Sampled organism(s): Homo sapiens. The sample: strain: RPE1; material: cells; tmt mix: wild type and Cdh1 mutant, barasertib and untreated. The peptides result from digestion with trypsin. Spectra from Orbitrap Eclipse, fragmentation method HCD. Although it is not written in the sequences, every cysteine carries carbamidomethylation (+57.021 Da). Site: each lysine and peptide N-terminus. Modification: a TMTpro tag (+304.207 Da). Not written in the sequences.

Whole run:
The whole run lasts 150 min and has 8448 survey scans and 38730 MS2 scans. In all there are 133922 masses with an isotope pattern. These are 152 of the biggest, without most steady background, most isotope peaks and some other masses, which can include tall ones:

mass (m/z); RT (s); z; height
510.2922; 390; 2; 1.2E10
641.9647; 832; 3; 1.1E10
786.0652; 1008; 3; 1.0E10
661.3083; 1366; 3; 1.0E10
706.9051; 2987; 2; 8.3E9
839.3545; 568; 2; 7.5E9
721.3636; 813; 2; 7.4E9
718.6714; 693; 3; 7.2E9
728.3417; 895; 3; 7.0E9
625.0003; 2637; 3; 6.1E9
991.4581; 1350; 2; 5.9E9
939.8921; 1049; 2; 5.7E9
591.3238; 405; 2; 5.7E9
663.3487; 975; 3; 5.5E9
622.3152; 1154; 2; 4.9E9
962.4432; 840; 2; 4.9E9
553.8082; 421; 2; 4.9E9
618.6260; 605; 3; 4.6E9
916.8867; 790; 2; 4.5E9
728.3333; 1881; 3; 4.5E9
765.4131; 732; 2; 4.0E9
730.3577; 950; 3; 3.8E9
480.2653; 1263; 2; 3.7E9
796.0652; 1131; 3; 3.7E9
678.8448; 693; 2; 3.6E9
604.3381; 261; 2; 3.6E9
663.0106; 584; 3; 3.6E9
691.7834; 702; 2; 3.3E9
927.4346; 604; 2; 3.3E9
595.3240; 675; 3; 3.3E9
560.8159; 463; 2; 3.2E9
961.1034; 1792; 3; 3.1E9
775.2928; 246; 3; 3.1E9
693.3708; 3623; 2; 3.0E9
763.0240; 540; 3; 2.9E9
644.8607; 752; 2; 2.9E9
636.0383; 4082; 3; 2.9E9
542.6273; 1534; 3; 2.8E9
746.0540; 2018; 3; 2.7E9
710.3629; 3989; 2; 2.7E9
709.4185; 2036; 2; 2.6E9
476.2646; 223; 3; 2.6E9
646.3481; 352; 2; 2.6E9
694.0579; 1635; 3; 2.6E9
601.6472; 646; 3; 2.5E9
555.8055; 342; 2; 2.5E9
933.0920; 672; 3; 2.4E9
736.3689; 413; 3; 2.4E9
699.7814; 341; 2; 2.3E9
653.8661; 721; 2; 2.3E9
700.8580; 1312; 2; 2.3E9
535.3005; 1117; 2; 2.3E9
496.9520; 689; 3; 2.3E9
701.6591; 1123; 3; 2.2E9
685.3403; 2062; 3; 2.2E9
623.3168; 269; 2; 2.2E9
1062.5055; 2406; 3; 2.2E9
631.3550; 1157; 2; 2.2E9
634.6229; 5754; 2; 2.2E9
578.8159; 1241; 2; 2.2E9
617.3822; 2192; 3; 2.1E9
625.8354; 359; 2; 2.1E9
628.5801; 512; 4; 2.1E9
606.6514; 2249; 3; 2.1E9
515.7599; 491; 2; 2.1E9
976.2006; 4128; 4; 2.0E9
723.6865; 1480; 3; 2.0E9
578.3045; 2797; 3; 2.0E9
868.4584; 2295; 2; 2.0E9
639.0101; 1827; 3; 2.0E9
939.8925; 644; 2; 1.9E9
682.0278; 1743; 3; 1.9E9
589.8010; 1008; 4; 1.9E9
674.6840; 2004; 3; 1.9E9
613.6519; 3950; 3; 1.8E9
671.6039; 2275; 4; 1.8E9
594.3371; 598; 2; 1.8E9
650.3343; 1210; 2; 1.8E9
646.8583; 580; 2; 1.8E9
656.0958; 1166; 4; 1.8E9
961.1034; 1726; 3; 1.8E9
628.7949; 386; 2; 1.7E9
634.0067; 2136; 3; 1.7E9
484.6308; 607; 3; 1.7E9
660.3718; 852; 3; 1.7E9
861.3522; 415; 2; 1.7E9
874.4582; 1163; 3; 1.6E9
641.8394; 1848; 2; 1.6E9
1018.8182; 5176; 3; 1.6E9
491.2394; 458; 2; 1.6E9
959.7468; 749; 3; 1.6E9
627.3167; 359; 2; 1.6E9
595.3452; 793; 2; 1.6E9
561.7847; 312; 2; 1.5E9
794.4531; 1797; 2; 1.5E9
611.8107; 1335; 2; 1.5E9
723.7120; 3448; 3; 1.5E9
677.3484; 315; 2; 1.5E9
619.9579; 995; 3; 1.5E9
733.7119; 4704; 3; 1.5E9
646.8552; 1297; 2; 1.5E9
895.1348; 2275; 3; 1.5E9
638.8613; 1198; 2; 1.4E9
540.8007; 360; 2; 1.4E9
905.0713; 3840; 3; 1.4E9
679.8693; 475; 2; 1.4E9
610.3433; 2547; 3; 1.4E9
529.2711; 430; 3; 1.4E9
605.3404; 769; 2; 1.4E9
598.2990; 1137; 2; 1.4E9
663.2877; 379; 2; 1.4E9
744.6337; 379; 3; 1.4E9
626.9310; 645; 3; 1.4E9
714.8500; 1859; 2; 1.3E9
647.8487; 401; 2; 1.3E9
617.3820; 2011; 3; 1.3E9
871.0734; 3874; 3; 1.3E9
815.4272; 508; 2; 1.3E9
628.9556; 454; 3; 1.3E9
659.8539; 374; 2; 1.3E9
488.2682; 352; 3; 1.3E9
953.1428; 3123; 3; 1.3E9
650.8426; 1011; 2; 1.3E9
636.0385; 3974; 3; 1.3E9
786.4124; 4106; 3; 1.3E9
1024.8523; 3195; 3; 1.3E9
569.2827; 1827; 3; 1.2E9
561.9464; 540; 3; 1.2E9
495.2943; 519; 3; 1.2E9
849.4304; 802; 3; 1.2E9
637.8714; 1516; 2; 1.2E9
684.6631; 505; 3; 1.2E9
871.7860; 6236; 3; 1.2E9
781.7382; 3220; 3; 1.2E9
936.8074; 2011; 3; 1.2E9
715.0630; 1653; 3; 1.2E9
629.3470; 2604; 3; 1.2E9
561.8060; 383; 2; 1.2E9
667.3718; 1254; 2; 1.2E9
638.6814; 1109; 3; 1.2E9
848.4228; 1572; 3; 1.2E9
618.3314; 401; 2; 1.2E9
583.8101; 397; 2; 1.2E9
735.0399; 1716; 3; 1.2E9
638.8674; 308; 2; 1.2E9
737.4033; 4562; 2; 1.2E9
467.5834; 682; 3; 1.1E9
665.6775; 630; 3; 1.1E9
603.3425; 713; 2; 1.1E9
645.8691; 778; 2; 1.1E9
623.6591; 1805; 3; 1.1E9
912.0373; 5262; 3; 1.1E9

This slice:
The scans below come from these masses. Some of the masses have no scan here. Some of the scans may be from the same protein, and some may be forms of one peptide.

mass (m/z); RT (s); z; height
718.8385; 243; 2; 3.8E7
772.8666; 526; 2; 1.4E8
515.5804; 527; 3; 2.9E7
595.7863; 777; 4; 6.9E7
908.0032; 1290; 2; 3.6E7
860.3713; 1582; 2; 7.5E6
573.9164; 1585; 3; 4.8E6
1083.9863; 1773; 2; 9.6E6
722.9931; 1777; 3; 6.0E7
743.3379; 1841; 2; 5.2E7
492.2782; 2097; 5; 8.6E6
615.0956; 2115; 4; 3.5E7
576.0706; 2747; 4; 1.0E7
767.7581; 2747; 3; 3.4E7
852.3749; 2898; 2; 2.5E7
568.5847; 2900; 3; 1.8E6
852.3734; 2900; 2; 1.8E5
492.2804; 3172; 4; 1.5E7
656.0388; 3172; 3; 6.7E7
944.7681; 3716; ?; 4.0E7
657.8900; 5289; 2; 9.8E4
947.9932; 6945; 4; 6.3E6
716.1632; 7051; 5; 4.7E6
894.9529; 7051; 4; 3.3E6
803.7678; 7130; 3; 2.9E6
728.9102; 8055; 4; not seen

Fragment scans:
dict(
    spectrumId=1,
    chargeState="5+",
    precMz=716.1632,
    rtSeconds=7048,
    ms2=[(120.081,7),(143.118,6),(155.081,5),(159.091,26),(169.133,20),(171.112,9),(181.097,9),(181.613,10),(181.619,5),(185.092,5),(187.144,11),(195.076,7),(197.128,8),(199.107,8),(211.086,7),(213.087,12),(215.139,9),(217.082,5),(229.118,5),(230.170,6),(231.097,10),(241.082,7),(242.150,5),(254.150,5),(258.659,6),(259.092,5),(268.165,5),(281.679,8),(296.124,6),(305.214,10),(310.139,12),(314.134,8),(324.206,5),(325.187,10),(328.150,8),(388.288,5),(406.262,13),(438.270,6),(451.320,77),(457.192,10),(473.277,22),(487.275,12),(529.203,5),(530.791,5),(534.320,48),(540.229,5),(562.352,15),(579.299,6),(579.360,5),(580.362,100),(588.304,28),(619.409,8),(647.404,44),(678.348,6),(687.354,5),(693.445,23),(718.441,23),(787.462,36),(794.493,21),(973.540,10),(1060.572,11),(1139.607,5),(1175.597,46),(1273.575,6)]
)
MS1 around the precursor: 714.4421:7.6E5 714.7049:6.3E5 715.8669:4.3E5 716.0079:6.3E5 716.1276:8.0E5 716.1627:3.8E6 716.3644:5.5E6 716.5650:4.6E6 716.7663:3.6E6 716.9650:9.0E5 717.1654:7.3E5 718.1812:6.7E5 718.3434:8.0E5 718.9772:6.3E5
Ions assigned:
y1 451.320
y2 580.362
y3 693.445
y4 794.493
y7 1139.607
b1 406.262
b2 534.320
b3 647.404
b4 718.441
b8 1273.575
y2-H2O 562.352
y2-H2O^2 281.679
b5-H3PO4 787.462
b6-H3PO4 973.540
b7-H3PO4 1060.572
b8-H3PO4 1175.597
a3 619.409
internal-VA-CO 143.118
internal-GP 155.081
internal-PV-CO 169.133
internal-VA 171.112
internal-PT-H2O 181.097
internal-DP-CO 185.092
internal-TL-CO 187.144
internal-PV 197.128
internal-PT 199.107
internal-DP 213.087
internal-TL 215.139
internal-DT 217.082
internal-LD 229.118
internal-TE 231.097
internal-EE-H2O 241.082
internal-QL 242.150
internal-GPV 254.150
internal-EE 259.092
internal-PVA 268.165
internal-DPT-H2O 296.124
internal-PTE-H2O 310.139
internal-DPT 314.134
internal-GPVA 325.187
internal-PTE 328.150
internal-PVAGI 438.270
internal-PTEE 457.192
immonium W 159.091
whole tag 305.214
Peptide: TQLAS(ph)WSDPTEETGPVAGILDTETLEK
Assignment confidence: good, 95%
From: Plectin (PLEC, Q15149)

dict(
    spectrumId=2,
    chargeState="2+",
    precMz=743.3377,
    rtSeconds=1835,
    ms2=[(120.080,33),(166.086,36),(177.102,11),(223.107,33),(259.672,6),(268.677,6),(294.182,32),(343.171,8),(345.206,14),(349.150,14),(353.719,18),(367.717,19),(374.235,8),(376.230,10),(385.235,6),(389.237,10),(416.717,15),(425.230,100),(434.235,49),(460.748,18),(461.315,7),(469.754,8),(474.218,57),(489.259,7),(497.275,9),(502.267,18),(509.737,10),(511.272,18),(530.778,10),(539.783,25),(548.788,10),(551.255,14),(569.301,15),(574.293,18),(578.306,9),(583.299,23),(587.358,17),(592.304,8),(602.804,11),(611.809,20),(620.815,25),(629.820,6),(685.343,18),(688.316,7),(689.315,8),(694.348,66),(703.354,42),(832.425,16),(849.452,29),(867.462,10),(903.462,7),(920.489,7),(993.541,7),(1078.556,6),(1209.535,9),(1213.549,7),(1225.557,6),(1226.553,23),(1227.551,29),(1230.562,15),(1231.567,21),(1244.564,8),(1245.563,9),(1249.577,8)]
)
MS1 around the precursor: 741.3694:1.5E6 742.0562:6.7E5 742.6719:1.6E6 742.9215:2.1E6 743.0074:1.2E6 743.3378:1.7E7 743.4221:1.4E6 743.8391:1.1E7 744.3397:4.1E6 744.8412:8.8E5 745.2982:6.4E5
Ions assigned:
y1 166.086
y2 223.107
b1 461.315
b5^2 474.218
b6^2 509.737
y4-H2O 349.150
b3-H3PO4 587.358
b5-H3PO4 849.452
b5-H3PO4^2 425.230
b6-H3PO4 920.489
b6-H3PO4^2 460.748
b7-H3PO4^2 511.272
b7-H2O^2 551.255
b8-H3PO4 1078.556
b8-H3PO4^2 539.783
b9-H2O 1245.563
b9-H3PO4^2 583.299
b10-H3PO4^2 611.809
prec-H3PO4^2 694.348
immonium F 120.080
Peptide: RGS(ph)FDATGSGF
Assignment confidence: firm, 99%
From: Plectin (PLEC, Q15149)

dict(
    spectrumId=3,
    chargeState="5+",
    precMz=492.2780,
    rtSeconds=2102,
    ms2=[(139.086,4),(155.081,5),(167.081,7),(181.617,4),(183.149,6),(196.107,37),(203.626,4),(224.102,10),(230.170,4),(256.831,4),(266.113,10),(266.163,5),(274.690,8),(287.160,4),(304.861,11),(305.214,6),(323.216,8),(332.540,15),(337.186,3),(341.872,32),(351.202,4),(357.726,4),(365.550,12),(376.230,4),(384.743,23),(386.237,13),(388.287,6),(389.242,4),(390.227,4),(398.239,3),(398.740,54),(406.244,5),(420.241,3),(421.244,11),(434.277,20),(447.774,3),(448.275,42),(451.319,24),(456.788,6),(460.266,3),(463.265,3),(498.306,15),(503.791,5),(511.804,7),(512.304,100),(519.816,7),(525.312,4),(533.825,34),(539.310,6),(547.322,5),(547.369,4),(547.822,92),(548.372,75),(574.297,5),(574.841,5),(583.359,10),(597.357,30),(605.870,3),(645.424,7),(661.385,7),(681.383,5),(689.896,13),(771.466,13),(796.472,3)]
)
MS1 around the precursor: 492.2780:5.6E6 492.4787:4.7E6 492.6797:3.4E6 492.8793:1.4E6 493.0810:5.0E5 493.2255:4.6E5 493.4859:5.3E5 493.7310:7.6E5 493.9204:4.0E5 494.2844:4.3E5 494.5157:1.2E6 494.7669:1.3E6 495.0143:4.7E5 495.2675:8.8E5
Ions assigned:
y1 451.319
y2 548.372
y2^2 274.690
y3 645.424
y3^2 323.216
b4 796.472
b4^2 398.740
b4^3 266.163
b5^2 448.275
b6^2 512.304
b6^3 341.872
b7^2 547.822
b7^3 365.550
b8^2 597.357
b9^2 661.385
b10^2 689.896
b10^3 460.266
y4-H3PO4^2 357.726
y5-H3PO4 771.466
y5-H3PO4^2 386.237
y8-H3PO4^2 519.816
b4-NH3^2 390.227
b6-NH3^2 503.791
b7-NH3^2 539.310
b10-NH3^2 681.383
internal-GP 155.081
internal-VQAV 398.239
whole tag 305.214
Peptide: RTPHVQAVQGPLGS(ph)PPK
Assignment confidence: firm, 99%
From: Plectin (PLEC, Q15149)

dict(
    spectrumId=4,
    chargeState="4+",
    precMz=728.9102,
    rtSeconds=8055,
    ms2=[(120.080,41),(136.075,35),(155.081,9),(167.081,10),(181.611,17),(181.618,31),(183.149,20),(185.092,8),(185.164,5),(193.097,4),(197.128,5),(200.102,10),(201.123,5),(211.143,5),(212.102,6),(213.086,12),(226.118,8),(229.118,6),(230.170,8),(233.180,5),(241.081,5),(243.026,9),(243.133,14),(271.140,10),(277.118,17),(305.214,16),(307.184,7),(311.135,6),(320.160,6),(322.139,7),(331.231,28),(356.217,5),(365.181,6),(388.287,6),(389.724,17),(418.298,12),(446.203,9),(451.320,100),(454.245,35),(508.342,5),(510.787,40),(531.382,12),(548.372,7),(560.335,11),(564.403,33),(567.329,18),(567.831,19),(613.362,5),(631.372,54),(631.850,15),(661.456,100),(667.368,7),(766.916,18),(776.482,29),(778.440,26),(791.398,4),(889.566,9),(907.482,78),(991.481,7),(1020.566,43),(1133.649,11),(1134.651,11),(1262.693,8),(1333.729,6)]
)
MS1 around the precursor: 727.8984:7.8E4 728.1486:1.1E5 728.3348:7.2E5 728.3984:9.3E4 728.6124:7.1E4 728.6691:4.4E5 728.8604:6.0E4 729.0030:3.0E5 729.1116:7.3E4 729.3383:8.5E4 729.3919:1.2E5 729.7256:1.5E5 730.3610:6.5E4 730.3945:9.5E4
Ions assigned:
y1 451.320
y2 564.403
y3 661.456
y3^2 331.231
y4 776.482
y5 889.566
b3 560.335
b4 631.372
b5 778.440
b6 907.482
b7 1020.566
b8 1133.649
b9 1262.693
b10 1333.729
b4-H2O 613.362
internal-PI-CO 183.149
internal-DP-CO 185.092
internal-AQ 200.102
internal-ID-CO 201.123
internal-PI 211.143
internal-DP 213.086
internal-ID 229.118
internal-EL 243.133
internal-AQA 271.140
internal-FE 277.118
internal-TAF 320.160
internal-TGY 322.139
internal-ELL 356.217
immonium F 120.080
immonium Y 136.075
whole tag 305.214
b8 iso1 1134.651
Peptide: PGTAFELLEAQAATGYVIDPIK
Assignment confidence: firm, 99%
From: Plectin (PLEC, Q15149)

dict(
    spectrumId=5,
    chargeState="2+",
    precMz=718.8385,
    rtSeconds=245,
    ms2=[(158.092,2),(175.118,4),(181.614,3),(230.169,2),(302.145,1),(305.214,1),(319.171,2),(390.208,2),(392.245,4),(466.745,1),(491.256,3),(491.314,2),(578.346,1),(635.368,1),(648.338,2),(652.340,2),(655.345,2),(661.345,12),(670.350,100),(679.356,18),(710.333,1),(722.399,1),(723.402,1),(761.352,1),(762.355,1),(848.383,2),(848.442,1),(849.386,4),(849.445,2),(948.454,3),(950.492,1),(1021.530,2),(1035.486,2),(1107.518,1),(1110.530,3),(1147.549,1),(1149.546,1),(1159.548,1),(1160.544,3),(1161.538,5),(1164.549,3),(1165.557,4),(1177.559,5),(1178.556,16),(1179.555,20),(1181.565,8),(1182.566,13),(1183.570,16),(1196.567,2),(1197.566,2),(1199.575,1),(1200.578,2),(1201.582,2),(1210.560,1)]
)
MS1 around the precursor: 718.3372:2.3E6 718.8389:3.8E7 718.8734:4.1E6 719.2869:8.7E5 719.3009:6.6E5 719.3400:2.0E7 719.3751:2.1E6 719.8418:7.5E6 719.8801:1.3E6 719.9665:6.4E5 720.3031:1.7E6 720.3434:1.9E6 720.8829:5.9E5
Ions assigned:
y1 175.118
y3 319.171
y4 390.208
y5 491.256
b1 392.245
b2 491.314
b3 578.346
b4 635.368
b5 722.399
y1-NH3 158.092
y3-NH3 302.145
y9-H3PO4 761.352
y10-H3PO4 848.383
b7-H3PO4 848.442
whole tag 305.214
Peptide: SVSGSGS(ph)TAGSR
Assignment confidence: good, 85%
From: Plectin (PLEC, Q15149)

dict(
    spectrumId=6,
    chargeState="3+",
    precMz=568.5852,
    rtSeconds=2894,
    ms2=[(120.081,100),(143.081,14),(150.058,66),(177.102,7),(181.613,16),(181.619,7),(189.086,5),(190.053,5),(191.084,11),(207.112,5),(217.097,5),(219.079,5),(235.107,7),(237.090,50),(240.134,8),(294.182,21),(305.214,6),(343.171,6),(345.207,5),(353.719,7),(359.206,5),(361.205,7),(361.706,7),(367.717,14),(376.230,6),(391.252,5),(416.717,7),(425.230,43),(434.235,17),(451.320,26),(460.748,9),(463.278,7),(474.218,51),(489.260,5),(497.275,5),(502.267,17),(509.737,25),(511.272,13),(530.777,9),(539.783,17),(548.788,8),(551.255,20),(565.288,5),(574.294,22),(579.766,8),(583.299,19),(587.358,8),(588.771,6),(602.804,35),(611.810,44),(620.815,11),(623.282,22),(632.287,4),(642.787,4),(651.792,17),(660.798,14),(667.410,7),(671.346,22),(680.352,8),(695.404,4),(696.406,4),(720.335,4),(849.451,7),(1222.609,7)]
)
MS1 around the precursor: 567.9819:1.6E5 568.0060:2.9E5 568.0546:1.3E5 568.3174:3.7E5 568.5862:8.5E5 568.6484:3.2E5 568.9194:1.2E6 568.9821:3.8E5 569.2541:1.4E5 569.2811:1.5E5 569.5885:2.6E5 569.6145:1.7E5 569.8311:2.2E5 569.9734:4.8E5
Ions assigned:
y1 150.058
y2 237.090
b3^2 343.171
b5^2 474.218
b6^2 509.737
b8^2 588.771
b9^2 632.287
b10^2 660.798
y2-H2O 219.079
b3-H3PO4 587.358
b3-H3PO4^2 294.182
b4-H3PO4^2 367.717
b5-H3PO4 849.451
b5-H3PO4^2 425.230
b6-H3PO4^2 460.748
b7-H3PO4^2 511.272
b7-H2O^2 551.255
b8-H3PO4^2 539.783
b8-H2O^2 579.766
b9-H3PO4^2 583.299
b9-H2O^2 623.282
b10-H3PO4 1222.609
b10-H3PO4^2 611.810
b10-H2O^2 651.792
internal-FS-CO 207.112
internal-FS-H2O 217.097
internal-FS 235.107
immonium F 120.081
whole tag 305.214
Peptide: RGS(ph)FDATGSGFSM
Assignment confidence: firm, 99%
From: Plectin (PLEC, Q15149)

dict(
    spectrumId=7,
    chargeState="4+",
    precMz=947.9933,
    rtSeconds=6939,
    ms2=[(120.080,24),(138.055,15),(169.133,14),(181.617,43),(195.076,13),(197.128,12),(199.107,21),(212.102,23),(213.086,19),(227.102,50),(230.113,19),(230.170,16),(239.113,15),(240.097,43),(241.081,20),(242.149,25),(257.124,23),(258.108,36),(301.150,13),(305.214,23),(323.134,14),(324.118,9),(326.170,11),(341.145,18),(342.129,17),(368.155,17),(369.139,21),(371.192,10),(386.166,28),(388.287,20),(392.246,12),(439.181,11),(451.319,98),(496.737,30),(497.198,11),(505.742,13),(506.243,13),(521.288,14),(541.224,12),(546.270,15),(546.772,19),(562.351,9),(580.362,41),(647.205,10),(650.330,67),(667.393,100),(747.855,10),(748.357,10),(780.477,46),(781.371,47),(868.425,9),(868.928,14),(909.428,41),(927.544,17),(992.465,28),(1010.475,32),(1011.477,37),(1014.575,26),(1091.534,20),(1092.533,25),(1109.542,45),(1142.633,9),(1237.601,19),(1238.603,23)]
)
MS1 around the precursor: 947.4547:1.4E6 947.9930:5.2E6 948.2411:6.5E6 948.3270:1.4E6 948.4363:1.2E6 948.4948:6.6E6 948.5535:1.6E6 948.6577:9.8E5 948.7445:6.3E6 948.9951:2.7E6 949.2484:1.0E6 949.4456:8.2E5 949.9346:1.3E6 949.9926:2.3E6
Ions assigned:
y1 451.319
y2 580.362
y3 667.393
y4 780.477
y5 927.544
y6 1014.575
y7 1142.633
b1 392.246
b2 521.288
b3 650.330
b4 781.371
b5 909.428
b6 1010.475
b7 1109.542
b8 1237.601
y2-H2O 562.351
b6-H2O 992.465
b7-H2O 1091.534
internal-QT-H2O 212.102
internal-QT 230.113
internal-QE-H2O 240.097
internal-QL 242.149
internal-QQ 257.124
internal-QE 258.108
internal-TQA 301.150
internal-QQE-H2O 368.155
internal-EQL 371.192
internal-QQE 386.166
immonium F 120.080
whole tag 305.214
b6 iso1 1011.477
b7-H2O iso1 1092.533
b8 iso1 1238.603
Peptide: SEEMQTVQQEQLLQETQALQQSFLSEK
Assignment confidence: firm, 99%
From: Plectin (PLEC, Q15149)

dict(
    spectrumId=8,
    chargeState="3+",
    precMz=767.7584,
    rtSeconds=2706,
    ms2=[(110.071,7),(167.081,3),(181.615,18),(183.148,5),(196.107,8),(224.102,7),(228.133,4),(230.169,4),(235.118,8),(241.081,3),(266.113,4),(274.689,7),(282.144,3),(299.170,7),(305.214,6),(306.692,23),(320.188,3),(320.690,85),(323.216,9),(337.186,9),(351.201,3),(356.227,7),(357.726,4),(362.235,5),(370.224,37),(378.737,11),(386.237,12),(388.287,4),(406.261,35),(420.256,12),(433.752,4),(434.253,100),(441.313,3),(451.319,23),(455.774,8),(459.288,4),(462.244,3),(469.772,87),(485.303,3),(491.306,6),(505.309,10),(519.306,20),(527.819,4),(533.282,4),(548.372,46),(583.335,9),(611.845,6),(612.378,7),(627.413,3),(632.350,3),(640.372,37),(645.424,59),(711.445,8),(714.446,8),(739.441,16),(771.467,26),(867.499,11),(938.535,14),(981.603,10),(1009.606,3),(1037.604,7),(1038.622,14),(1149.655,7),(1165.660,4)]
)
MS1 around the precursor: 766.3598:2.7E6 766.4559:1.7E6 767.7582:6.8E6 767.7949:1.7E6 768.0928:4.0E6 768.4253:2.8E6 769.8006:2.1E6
Compared with scan 3, the neutral mass is about 156.10 Da lighter. Shared peaks include that scan's y1, y2, y2^2, y3 and y3^2. Shifted by that mass, divided by the ion's charge: that scan's b4 to 640.372 (b3 here), b4^2 to 320.690 (b3^2 here), b5^2 to 370.224 (b4^2 here), b6^2 to 434.253 (b5^2 here), b7^2 to 469.772 (b6^2 here).
Ions assigned:
y1 451.319
y2 548.372
y2^2 274.689
y3 645.424
y3^2 323.216
b1 406.261
b3 640.372
b3^2 320.690
b4 739.441
b4^2 370.224
b5 867.499
b5^2 434.253
b6 938.535
b6^2 469.772
b7 1037.604
b7^2 519.306
b8 1165.660
b8^2 583.335
b9^2 611.845
y3-H2O 627.413
y4-H3PO4 714.446
y4-H3PO4^2 357.726
y5-H3PO4 771.467
y5-H3PO4^2 386.237
y7-H3PO4 981.603
y7-H3PO4^2 491.306
y8-H3PO4 1038.622
b2-H2O 485.303
a3 612.378
a4 711.445
a7 1009.606
internal-VQ 228.133
internal-PH 235.118
internal-VQA 299.170
internal-PHVQ 462.244
internal-PHVQA 533.282
internal-PHVQAV 632.350
immonium H 110.071
whole tag 305.214
Peptide: TPHVQAVQGPLGS(ph)PPK
Assignment confidence: firm, 99%
From: Plectin (PLEC, Q15149)

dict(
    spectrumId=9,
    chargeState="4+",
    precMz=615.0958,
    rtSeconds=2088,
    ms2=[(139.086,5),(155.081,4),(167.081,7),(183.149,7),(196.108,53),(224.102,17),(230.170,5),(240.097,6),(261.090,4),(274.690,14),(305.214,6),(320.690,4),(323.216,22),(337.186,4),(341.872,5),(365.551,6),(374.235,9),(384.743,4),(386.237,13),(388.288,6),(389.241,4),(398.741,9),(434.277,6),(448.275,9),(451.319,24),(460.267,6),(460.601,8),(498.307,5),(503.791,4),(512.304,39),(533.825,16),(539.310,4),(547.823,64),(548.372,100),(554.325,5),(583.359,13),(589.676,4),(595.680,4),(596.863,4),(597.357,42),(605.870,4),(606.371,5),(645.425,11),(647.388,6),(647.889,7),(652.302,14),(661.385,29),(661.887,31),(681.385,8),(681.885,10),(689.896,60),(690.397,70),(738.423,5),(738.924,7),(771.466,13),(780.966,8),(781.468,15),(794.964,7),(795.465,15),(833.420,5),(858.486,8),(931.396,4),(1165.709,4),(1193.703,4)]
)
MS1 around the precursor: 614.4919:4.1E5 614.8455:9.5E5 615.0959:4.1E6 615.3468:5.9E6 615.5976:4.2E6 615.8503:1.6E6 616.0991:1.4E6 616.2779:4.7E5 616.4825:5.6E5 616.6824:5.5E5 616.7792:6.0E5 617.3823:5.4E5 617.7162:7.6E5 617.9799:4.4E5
The same neutral mass as scan 3, at another charge and at about the same time. The peaks in common include scan 3's b9^2, b10^2, b10^3, y1, y2, y2^2, y3 and y3^2.
Ions assigned:
y1 451.319
y2 548.372
y2^2 274.690
y3 645.425
y3^2 323.216
b4^2 398.741
b5^2 448.275
b6^2 512.304
b6^3 341.872
b7^2 547.823
b7^3 365.551
b8 1193.703
b8^2 597.357
b9^2 661.385
b10^2 689.896
b10^3 460.267
b11^2 738.423
b12^2 794.964
y5-H3PO4 771.466
y5-H3PO4^2 386.237
b6-NH3^2 503.791
b7-NH3^2 539.310
b10-NH3^2 681.385
a8 1165.709
internal-GP 155.081
whole tag 305.214
b10^3 iso1 460.601
b9^2 iso1 661.887
b10-NH3^2 iso1 681.885
b10^2 iso1 690.397
b11^2 iso1 738.924
Peptide: RTPHVQAVQGPLGS(ph)PPK
Assignment confidence: firm, 99%
From: Plectin (PLEC, Q15149)

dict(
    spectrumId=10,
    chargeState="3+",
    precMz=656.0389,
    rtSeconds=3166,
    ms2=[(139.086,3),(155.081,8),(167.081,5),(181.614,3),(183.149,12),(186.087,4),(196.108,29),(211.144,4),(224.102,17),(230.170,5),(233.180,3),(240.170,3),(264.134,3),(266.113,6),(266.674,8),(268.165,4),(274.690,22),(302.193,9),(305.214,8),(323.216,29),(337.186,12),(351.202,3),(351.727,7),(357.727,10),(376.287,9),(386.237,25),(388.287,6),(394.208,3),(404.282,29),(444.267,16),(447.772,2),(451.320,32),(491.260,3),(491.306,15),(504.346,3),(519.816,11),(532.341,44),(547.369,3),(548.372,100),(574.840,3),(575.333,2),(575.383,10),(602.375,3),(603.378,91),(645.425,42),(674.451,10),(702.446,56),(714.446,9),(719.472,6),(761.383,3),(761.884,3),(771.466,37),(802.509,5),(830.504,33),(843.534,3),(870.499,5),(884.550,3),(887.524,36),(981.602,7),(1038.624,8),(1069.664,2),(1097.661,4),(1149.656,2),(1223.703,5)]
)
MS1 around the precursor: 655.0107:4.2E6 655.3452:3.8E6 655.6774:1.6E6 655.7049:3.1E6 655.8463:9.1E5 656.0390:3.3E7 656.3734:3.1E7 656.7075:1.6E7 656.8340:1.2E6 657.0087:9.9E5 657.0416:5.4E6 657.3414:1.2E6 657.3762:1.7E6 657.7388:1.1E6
Relative to scan 8, the neutral mass is about 335.16 Da lighter. Recurring here: that scan's y1, y2, y2^2, y3 and y3^2. Shifted by that mass: that scan's b4 to 404.282 (b1 here), b5 to 532.341 (b2 here), b6 to 603.378 (b3 here), b7 to 702.446 (b4 here), b8 to 830.504 (b5 here).
Ions assigned:
y1 451.320
y2 548.372
y2^2 274.690
y3 645.425
y3^2 323.216
b1 404.282
b2 532.341
b3 603.378
b4 702.446
b5 830.504
b6 887.524
b8 1097.661
y4-H3PO4 714.446
y4-H3PO4^2 357.727
y5-H3PO4 771.466
y5-H3PO4^2 386.237
y6-H3PO4 884.550
y7-H3PO4 981.602
y7-H3PO4^2 491.306
y8-H3PO4 1038.624
y8-H3PO4^2 519.816
b6-NH3 870.499
b10-H3PO4 1223.703
a1 376.287
a2 504.346
a3 575.383
a4 674.451
a5 802.509
a8 1069.664
internal-GP 155.081
internal-PL-CO 183.149
internal-QG 186.087
internal-PL 211.144
internal-GPL 268.165
whole tag 305.214
Peptide: VQAVQGPLGS(ph)PPK
Assignment confidence: firm, 99%
From: Plectin (PLEC, Q15149)

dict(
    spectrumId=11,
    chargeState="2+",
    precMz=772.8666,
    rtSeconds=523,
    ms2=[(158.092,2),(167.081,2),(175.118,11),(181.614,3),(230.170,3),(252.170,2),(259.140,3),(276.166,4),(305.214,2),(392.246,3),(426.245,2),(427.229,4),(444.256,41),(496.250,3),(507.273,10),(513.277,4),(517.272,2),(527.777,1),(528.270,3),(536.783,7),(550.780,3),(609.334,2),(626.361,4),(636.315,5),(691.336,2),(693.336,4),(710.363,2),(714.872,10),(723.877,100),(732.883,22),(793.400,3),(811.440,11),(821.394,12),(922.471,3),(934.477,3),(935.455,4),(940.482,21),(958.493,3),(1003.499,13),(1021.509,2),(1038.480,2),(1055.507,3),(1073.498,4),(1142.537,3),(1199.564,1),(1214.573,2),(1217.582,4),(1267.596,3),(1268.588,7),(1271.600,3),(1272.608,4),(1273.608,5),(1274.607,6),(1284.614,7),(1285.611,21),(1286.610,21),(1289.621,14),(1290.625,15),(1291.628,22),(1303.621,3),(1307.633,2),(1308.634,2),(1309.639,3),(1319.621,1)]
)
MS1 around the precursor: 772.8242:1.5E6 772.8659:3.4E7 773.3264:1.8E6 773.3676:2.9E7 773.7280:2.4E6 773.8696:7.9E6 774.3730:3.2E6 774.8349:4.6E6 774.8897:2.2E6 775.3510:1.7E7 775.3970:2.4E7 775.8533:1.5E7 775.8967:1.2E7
Ions assigned:
y1 175.118
y2 276.166
y4 444.256
b1 392.246
b2 507.273
b3 636.315
b4 693.336
b5 821.394
b6 934.477
y1-NH3 158.092
y2-NH3 259.140
y4-H2O 426.245
y4-NH3 427.229
y5-H3PO4 513.277
y6-H3PO4 626.361
y8-H3PO4 811.440
y9-H3PO4 940.482
y10-H3PO4 1055.507
b7-H3PO4 1003.499
a5 793.400
prec-H3PO4^2 723.877
whole tag 305.214
Peptide: SDEGQLS(ph)PATR
Assignment confidence: firm, 99%
From: Plectin (PLEC, Q15149)

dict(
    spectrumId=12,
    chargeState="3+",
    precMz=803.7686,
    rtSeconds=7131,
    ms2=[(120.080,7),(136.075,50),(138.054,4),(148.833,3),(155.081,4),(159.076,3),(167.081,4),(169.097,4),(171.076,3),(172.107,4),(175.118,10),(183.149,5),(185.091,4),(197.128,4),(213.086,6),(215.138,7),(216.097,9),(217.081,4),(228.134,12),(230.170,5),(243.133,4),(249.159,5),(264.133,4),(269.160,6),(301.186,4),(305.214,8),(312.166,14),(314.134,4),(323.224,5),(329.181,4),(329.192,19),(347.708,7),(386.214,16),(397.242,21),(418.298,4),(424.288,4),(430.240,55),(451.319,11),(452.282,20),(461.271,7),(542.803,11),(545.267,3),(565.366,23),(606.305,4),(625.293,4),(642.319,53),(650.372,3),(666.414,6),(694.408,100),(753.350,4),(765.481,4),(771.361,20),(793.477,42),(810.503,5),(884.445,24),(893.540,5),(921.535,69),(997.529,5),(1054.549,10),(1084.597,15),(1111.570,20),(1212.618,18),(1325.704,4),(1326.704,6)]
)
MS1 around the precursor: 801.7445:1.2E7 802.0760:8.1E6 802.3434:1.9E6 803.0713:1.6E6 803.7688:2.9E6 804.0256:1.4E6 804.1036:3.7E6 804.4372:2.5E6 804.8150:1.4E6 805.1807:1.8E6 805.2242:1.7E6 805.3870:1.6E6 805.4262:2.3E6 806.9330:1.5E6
Ions assigned:
y1 175.118
y3 329.192
y4 430.240
y5 545.267
y6 642.319
y7 771.361
y8 884.445
y9 997.529
y10 1054.549
y11 1111.570
y12 1212.618
y13 1325.704
b1 452.282
b2 565.366
b3 694.408
b4 793.477
b5 921.535
b6 1084.597
y3-NH3 312.166
y5-H2O^2 264.133
y6-NH3 625.293
y7-H2O 753.350
a1 424.288
a3 666.414
a4 765.481
a5 893.540
internal-PG 155.081
internal-TG 159.076
internal-PD-CO 185.091
internal-LT-H2O 197.128
internal-PD 213.086
internal-LT 215.138
internal-TGG 216.097
internal-DT 217.081
internal-VQ 228.134
internal-LE 243.133
internal-PDT 314.134
internal-LTGG 329.181
immonium F 120.080
immonium Y 136.075
whole tag 305.214
y13 iso1 1326.704
Peptide: FLEVQYLTGGLIEPDTPGR
Assignment confidence: firm, 99%
From: Plectin (PLEC, Q15149)

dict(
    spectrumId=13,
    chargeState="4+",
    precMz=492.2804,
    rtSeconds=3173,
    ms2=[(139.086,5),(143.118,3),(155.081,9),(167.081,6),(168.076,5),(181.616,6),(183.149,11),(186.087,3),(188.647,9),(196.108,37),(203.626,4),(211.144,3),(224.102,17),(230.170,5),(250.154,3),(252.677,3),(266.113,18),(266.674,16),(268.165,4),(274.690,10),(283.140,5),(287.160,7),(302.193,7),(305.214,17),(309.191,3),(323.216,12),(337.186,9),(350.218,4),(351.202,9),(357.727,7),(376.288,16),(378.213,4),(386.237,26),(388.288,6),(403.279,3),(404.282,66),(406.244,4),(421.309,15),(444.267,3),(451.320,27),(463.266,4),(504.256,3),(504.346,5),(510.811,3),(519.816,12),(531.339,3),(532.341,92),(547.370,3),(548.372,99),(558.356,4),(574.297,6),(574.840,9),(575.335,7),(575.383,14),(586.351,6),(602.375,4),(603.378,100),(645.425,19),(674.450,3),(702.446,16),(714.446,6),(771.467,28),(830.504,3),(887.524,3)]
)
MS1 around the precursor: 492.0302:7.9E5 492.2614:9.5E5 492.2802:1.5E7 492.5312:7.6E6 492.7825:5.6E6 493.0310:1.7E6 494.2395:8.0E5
The same neutral mass as scan 10, at another charge and at about the same time. Recurring here: that scan's b4, b5, b6, y1, y2, y2^2, y3 and y3^2.
Ions assigned:
y1 451.320
y2 548.372
y2^2 274.690
y3 645.425
y3^2 323.216
b1 404.282
b2 532.341
b3 603.378
b4 702.446
b5 830.504
b6 887.524
y4-H3PO4 714.446
y4-H3PO4^2 357.727
y5-H3PO4 771.467
y5-H3PO4^2 386.237
y8-H3PO4^2 519.816
b3-NH3 586.351
a1 376.288
a2 504.346
a3 575.383
a4 674.450
internal-GP 155.081
internal-PL-CO 183.149
internal-QG 186.087
internal-PL 211.144
internal-GPL 268.165
internal-QGP 283.140
whole tag 305.214
Peptide: VQAVQGPLGS(ph)PPK
Assignment confidence: firm, 99%
From: Plectin (PLEC, Q15149)

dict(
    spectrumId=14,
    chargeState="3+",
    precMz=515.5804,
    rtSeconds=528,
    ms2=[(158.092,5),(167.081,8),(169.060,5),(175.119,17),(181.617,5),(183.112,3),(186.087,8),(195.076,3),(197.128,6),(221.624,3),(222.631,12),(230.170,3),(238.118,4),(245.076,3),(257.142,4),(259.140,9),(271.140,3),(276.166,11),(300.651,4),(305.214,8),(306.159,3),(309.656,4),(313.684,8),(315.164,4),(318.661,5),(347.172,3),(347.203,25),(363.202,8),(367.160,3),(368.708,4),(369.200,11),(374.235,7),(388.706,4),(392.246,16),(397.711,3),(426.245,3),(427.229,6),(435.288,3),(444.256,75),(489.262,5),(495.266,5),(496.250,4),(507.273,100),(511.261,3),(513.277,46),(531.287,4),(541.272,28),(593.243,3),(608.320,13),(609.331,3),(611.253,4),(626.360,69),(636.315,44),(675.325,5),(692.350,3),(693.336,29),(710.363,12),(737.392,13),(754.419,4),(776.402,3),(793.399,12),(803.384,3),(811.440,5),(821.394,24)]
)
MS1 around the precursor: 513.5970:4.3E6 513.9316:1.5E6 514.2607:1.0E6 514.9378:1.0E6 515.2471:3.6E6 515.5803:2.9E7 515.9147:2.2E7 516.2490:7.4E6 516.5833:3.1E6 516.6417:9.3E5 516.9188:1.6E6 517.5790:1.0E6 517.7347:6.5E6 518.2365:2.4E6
Same neutral mass as scan 11, in a different charge state and at about the same time. Recurring here: scan 11's b1, b2, b3, b4, b5, y1, y2 and y4.
Ions assigned:
y1 175.119
y2 276.166
y3 347.203
y4 444.256
y4^2 222.631
y5 611.253
b1 392.246
b2 507.273
b3 636.315
b4 693.336
b5 821.394
y1-NH3 158.092
y2-NH3 259.140
y4-H2O 426.245
y4-NH3 427.229
y5-H3PO4 513.277
y5-H2O 593.243
y5-H3PO4^2 257.142
y6-H3PO4 626.360
y6-H3PO4^2 313.684
y7-H3PO4 754.419
y8-H3PO4 811.440
b2-H2O 489.262
b4-H2O 675.325
b5-H2O 803.384
a3 608.320
a5 793.399
internal-GQ 186.087
internal-DE 245.076
whole tag 305.214
Peptide: SDEGQLS(ph)PATR
Assignment confidence: firm, 99%
From: Plectin (PLEC, Q15149)

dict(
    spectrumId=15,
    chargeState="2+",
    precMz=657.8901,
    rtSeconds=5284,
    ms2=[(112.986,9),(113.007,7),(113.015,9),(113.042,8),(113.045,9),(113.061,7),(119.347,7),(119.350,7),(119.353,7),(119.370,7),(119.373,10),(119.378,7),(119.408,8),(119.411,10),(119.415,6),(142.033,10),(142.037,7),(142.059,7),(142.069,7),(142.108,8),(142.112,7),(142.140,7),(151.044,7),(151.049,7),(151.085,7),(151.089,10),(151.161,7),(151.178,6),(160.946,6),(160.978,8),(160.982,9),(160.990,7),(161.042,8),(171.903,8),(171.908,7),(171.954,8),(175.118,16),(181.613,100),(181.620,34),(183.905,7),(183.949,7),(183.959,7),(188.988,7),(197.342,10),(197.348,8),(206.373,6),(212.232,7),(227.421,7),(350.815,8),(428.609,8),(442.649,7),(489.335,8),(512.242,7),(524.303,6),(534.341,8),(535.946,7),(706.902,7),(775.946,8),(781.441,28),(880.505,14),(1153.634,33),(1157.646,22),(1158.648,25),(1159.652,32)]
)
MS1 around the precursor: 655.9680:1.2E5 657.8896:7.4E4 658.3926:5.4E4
Ions assigned:
y1 175.118
y4 534.341
b2 489.335
b4 781.441
b5 880.505
Peptide: AIYEVLFR
Assignment confidence: good, 90%
From: Plectin (PLEC, Q15149)

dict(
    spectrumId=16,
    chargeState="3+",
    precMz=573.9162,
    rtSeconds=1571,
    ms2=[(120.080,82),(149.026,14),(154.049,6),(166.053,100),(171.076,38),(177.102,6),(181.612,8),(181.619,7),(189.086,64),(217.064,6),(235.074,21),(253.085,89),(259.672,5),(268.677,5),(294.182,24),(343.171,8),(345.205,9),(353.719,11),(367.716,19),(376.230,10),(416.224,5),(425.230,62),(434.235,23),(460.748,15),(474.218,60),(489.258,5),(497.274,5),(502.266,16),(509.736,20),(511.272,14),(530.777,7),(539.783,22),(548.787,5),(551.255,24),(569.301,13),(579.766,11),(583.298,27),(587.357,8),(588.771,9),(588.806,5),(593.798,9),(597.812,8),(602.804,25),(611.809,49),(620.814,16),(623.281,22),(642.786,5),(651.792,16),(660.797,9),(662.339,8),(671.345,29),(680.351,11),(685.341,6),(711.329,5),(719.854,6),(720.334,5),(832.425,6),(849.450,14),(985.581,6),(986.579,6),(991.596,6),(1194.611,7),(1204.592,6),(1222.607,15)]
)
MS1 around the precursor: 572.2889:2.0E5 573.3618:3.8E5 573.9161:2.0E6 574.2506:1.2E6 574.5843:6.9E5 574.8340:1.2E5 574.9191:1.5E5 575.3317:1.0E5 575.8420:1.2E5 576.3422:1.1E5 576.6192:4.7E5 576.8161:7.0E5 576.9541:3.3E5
Against scan 6, the neutral mass is about 15.99 Da heavier. Recurring here: scan 6's b3^2, b5^2, b6^2, b8^2 and b10^2. Shifted by that mass: that scan's y1 to 166.053, y2 to 253.085.
Ions assigned:
y1 166.053
y2 253.085
b2^2 259.672
b3^2 343.171
b5^2 474.218
b6^2 509.736
b8^2 588.771
b10^2 660.797
y2-CH4SO 189.086
y2-H2O 235.074
b3-H3PO4 587.357
b3-H3PO4^2 294.182
b4-H3PO4^2 367.716
b5-H3PO4 849.450
b5-H3PO4^2 425.230
b6-H3PO4^2 460.748
b7-H3PO4^2 511.272
b7-H2O^2 551.255
b8-H3PO4^2 539.783
b8-H2O^2 579.766
b9-H3PO4^2 583.298
b9-H2O^2 623.281
b10-H3PO4 1222.607
b10-H3PO4^2 611.809
b10-H2O^2 651.792
immonium F 120.080
Peptide: RGS(ph)FDATGSGFSM(ox)
Assignment confidence: firm, 99%
From: Plectin (PLEC, Q15149)

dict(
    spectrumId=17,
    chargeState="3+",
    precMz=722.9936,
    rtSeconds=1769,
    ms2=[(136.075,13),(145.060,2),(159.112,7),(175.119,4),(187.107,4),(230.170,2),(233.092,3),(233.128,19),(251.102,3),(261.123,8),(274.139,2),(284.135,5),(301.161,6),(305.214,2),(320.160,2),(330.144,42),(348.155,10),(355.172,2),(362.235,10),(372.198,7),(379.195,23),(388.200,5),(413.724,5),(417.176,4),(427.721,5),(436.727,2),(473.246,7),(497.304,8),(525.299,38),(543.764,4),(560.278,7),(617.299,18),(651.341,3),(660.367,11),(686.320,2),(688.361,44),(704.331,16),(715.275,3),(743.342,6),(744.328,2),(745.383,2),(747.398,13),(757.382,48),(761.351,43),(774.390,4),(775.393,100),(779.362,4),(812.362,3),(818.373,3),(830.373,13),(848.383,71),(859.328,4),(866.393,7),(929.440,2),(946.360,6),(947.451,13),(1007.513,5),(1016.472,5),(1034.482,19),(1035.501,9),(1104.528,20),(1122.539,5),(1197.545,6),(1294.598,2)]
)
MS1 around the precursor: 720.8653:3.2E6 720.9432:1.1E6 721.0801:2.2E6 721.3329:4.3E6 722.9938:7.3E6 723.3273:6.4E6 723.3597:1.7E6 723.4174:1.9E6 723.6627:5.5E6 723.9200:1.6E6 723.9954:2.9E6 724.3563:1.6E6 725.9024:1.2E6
Ions assigned:
y1 175.119
y7 715.275
y9 859.328
y10 946.360
b1 362.235
b2 525.299
b3 688.361
b4 775.393
b6 1035.501
b7 1122.539
y3-H3PO4 301.161
y4-H3PO4 372.198
y5-H3PO4 473.246
y6-H3PO4 560.278
y7-H3PO4 617.299
y8-H3PO4 704.331
y9-H3PO4 761.351
y10-H3PO4 848.383
y11-H3PO4 947.451
y12-H3PO4 1034.482
y13-H3PO4 1197.545
y14-H3PO4 1294.598
b4-H2O 757.382
b7-H2O 1104.528
a2 497.304
a3 660.367
a4 747.398
a6 1007.513
internal-SG 145.060
internal-SV-CO 159.112
internal-SV 187.107
internal-YS-H2O 233.092
internal-PY-CO 233.128
internal-YS 251.102
internal-PY 261.123
internal-SVS 274.139
internal-YSP-H2O 330.144
internal-YSP 348.155
immonium Y 136.075
whole tag 305.214
Peptide: GYYSPYSVSGSGSTAGS(ph)R
Assignment confidence: firm, 98%
From: Plectin (PLEC, Q15149)

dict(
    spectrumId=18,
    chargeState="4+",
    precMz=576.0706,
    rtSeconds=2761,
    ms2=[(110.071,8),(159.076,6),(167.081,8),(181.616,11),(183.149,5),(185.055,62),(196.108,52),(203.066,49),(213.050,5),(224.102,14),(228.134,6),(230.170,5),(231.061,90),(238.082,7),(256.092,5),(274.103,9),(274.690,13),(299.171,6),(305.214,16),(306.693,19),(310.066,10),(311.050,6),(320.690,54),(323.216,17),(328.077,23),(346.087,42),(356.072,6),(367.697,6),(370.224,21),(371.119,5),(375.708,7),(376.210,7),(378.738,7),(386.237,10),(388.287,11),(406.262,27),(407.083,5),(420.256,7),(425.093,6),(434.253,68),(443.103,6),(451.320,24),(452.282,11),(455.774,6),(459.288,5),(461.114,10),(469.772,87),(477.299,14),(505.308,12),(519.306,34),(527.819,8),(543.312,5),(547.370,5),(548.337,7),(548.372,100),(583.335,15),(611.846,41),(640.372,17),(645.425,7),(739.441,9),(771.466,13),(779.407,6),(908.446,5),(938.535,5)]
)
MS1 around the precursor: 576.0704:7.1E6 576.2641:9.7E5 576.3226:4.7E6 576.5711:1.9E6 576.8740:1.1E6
Same neutral mass as scan 8, in a different charge state. Shared peaks include scan 8's b7^2, b8^2, b9^2, y1, y2, y2^2, y3 and y3^2.
Ions assigned:
y1 451.320
y2 548.372
y2^2 274.690
y3 645.425
y3^2 323.216
b1 406.262
b3 640.372
b3^2 320.690
b4 739.441
b4^2 370.224
b5^2 434.253
b6 938.535
b6^2 469.772
b7^2 519.306
b8^2 583.335
b9^2 611.846
y5-H3PO4 771.466
y5-H3PO4^2 386.237
internal-VQ 228.134
internal-VQA 299.171
immonium H 110.071
whole tag 305.214
Peptide: TPHVQAVQGPLGS(ph)PPK
Assignment confidence: firm, 99%
From: Plectin (PLEC, Q15149)

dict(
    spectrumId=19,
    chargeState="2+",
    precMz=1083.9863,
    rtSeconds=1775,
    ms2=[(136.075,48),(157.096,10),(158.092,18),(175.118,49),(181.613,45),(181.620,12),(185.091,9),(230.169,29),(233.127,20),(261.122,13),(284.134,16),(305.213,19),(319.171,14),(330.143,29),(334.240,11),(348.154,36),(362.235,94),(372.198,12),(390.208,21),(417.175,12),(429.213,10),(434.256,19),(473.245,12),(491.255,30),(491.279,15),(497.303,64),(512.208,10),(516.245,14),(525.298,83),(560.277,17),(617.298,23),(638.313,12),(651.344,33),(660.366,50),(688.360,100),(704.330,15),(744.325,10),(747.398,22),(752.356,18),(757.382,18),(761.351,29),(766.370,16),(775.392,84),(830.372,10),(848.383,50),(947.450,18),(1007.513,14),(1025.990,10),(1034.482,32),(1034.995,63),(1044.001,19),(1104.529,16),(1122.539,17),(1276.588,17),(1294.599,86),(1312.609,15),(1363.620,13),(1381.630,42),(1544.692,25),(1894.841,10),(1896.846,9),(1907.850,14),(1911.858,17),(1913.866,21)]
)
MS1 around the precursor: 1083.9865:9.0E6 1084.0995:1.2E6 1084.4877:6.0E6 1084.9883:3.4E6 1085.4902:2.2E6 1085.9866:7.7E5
Same neutral mass as scan 17, in a different charge state and at about the same time. A modification may sit on another residue here, which would move the fragments between the two sites. Shared peaks include scan 17's b1, b2, b3, b4, b7 and y1.
Ions assigned:
y1 175.118
y3 319.171
y4 390.208
y5 491.255
b1 362.235
b2 525.298
b3 688.360
b4 775.392
b7 1122.539
y1-NH3 158.092
y4-H2O 372.198
y5-H2O 473.245
y6-H3PO4 560.277
y7-H3PO4 617.298
y8-H3PO4 704.330
y9-H3PO4 761.351
y10-H3PO4 848.383
y11-H3PO4 947.450
y12-H3PO4 1034.482
y14-H3PO4 1294.599
y15-H3PO4 1381.630
y16-H3PO4 1544.692
b4-H2O 757.382
b7-H2O 1104.529
a1 334.240
a2 497.303
a3 660.366
a4 747.398
prec-H3PO4^2 1034.995
internal-SP-CO 157.096
internal-SP 185.091
internal-PY-CO 233.127
internal-PY 261.122
internal-YSP-H2O 330.143
internal-YSP 348.154
immonium Y 136.075
whole tag 305.213
Peptide: GYYSPYSVSGSGS(ph)TAGSR
Assignment confidence: fair, 65%
Alternatives: GYYSPYSVSGSGST(ph)AGSR (speculative, 30%)
These differ only in where the modification sits.
From: Plectin (PLEC, Q15149)

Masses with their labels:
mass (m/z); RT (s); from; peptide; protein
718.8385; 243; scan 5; SVSGSGS(ph)TAGSR; PLEC
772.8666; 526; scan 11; SDEGQLS(ph)PATR; PLEC
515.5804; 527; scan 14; SDEGQLS(ph)PATR; PLEC
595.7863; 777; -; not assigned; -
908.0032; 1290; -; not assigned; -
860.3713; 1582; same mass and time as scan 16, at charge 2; RGS(ph)FDATGSGFSM(ox); PLEC
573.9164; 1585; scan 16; RGS(ph)FDATGSGFSM(ox); PLEC
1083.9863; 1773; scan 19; GYYSPYSVSGSGS(ph)TAGSR (site uncertain); PLEC
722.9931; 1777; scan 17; GYYSPYSVSGSGSTAGS(ph)R; PLEC
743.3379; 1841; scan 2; RGS(ph)FDATGSGF; PLEC
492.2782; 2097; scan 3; RTPHVQAVQGPLGS(ph)PPK; PLEC
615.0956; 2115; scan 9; RTPHVQAVQGPLGS(ph)PPK; PLEC
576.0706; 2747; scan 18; TPHVQAVQGPLGS(ph)PPK; PLEC
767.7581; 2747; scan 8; TPHVQAVQGPLGS(ph)PPK; PLEC
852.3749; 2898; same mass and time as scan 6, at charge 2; RGS(ph)FDATGSGFSM; PLEC
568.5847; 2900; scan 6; RGS(ph)FDATGSGFSM; PLEC
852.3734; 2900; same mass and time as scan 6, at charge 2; RGS(ph)FDATGSGFSM; PLEC
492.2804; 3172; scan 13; VQAVQGPLGS(ph)PPK; PLEC
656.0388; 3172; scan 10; VQAVQGPLGS(ph)PPK; PLEC
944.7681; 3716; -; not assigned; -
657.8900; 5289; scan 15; AIYEVLFR; PLEC
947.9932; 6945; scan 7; SEEMQTVQQEQLLQETQALQQSFLSEK; PLEC
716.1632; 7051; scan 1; TQLAS(ph)WSDPTEETGPVAGILDTETLEK; PLEC
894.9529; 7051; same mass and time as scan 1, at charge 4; TQLAS(ph)WSDPTEETGPVAGILDTETLEK; PLEC
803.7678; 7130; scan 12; FLEVQYLTGGLIEPDTPGR; PLEC
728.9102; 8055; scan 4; PGTAFELLEAQAATGYVIDPIK; PLEC

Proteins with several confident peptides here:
- Scans 1, 2, 3, 4, 5, 6, 7, 8, 9, 10, 11, 12, 13, 14, 15, 16, 17, 18 and 19: 13 peptides of Plectin (PLEC, Q15149). These scans cover residues 14-21, 112-128, 714-724, 2610-2636, 4097-4118, 4402-4428, 4524-4542, 4610-4627 and 4640-4652 of its 4684 residues.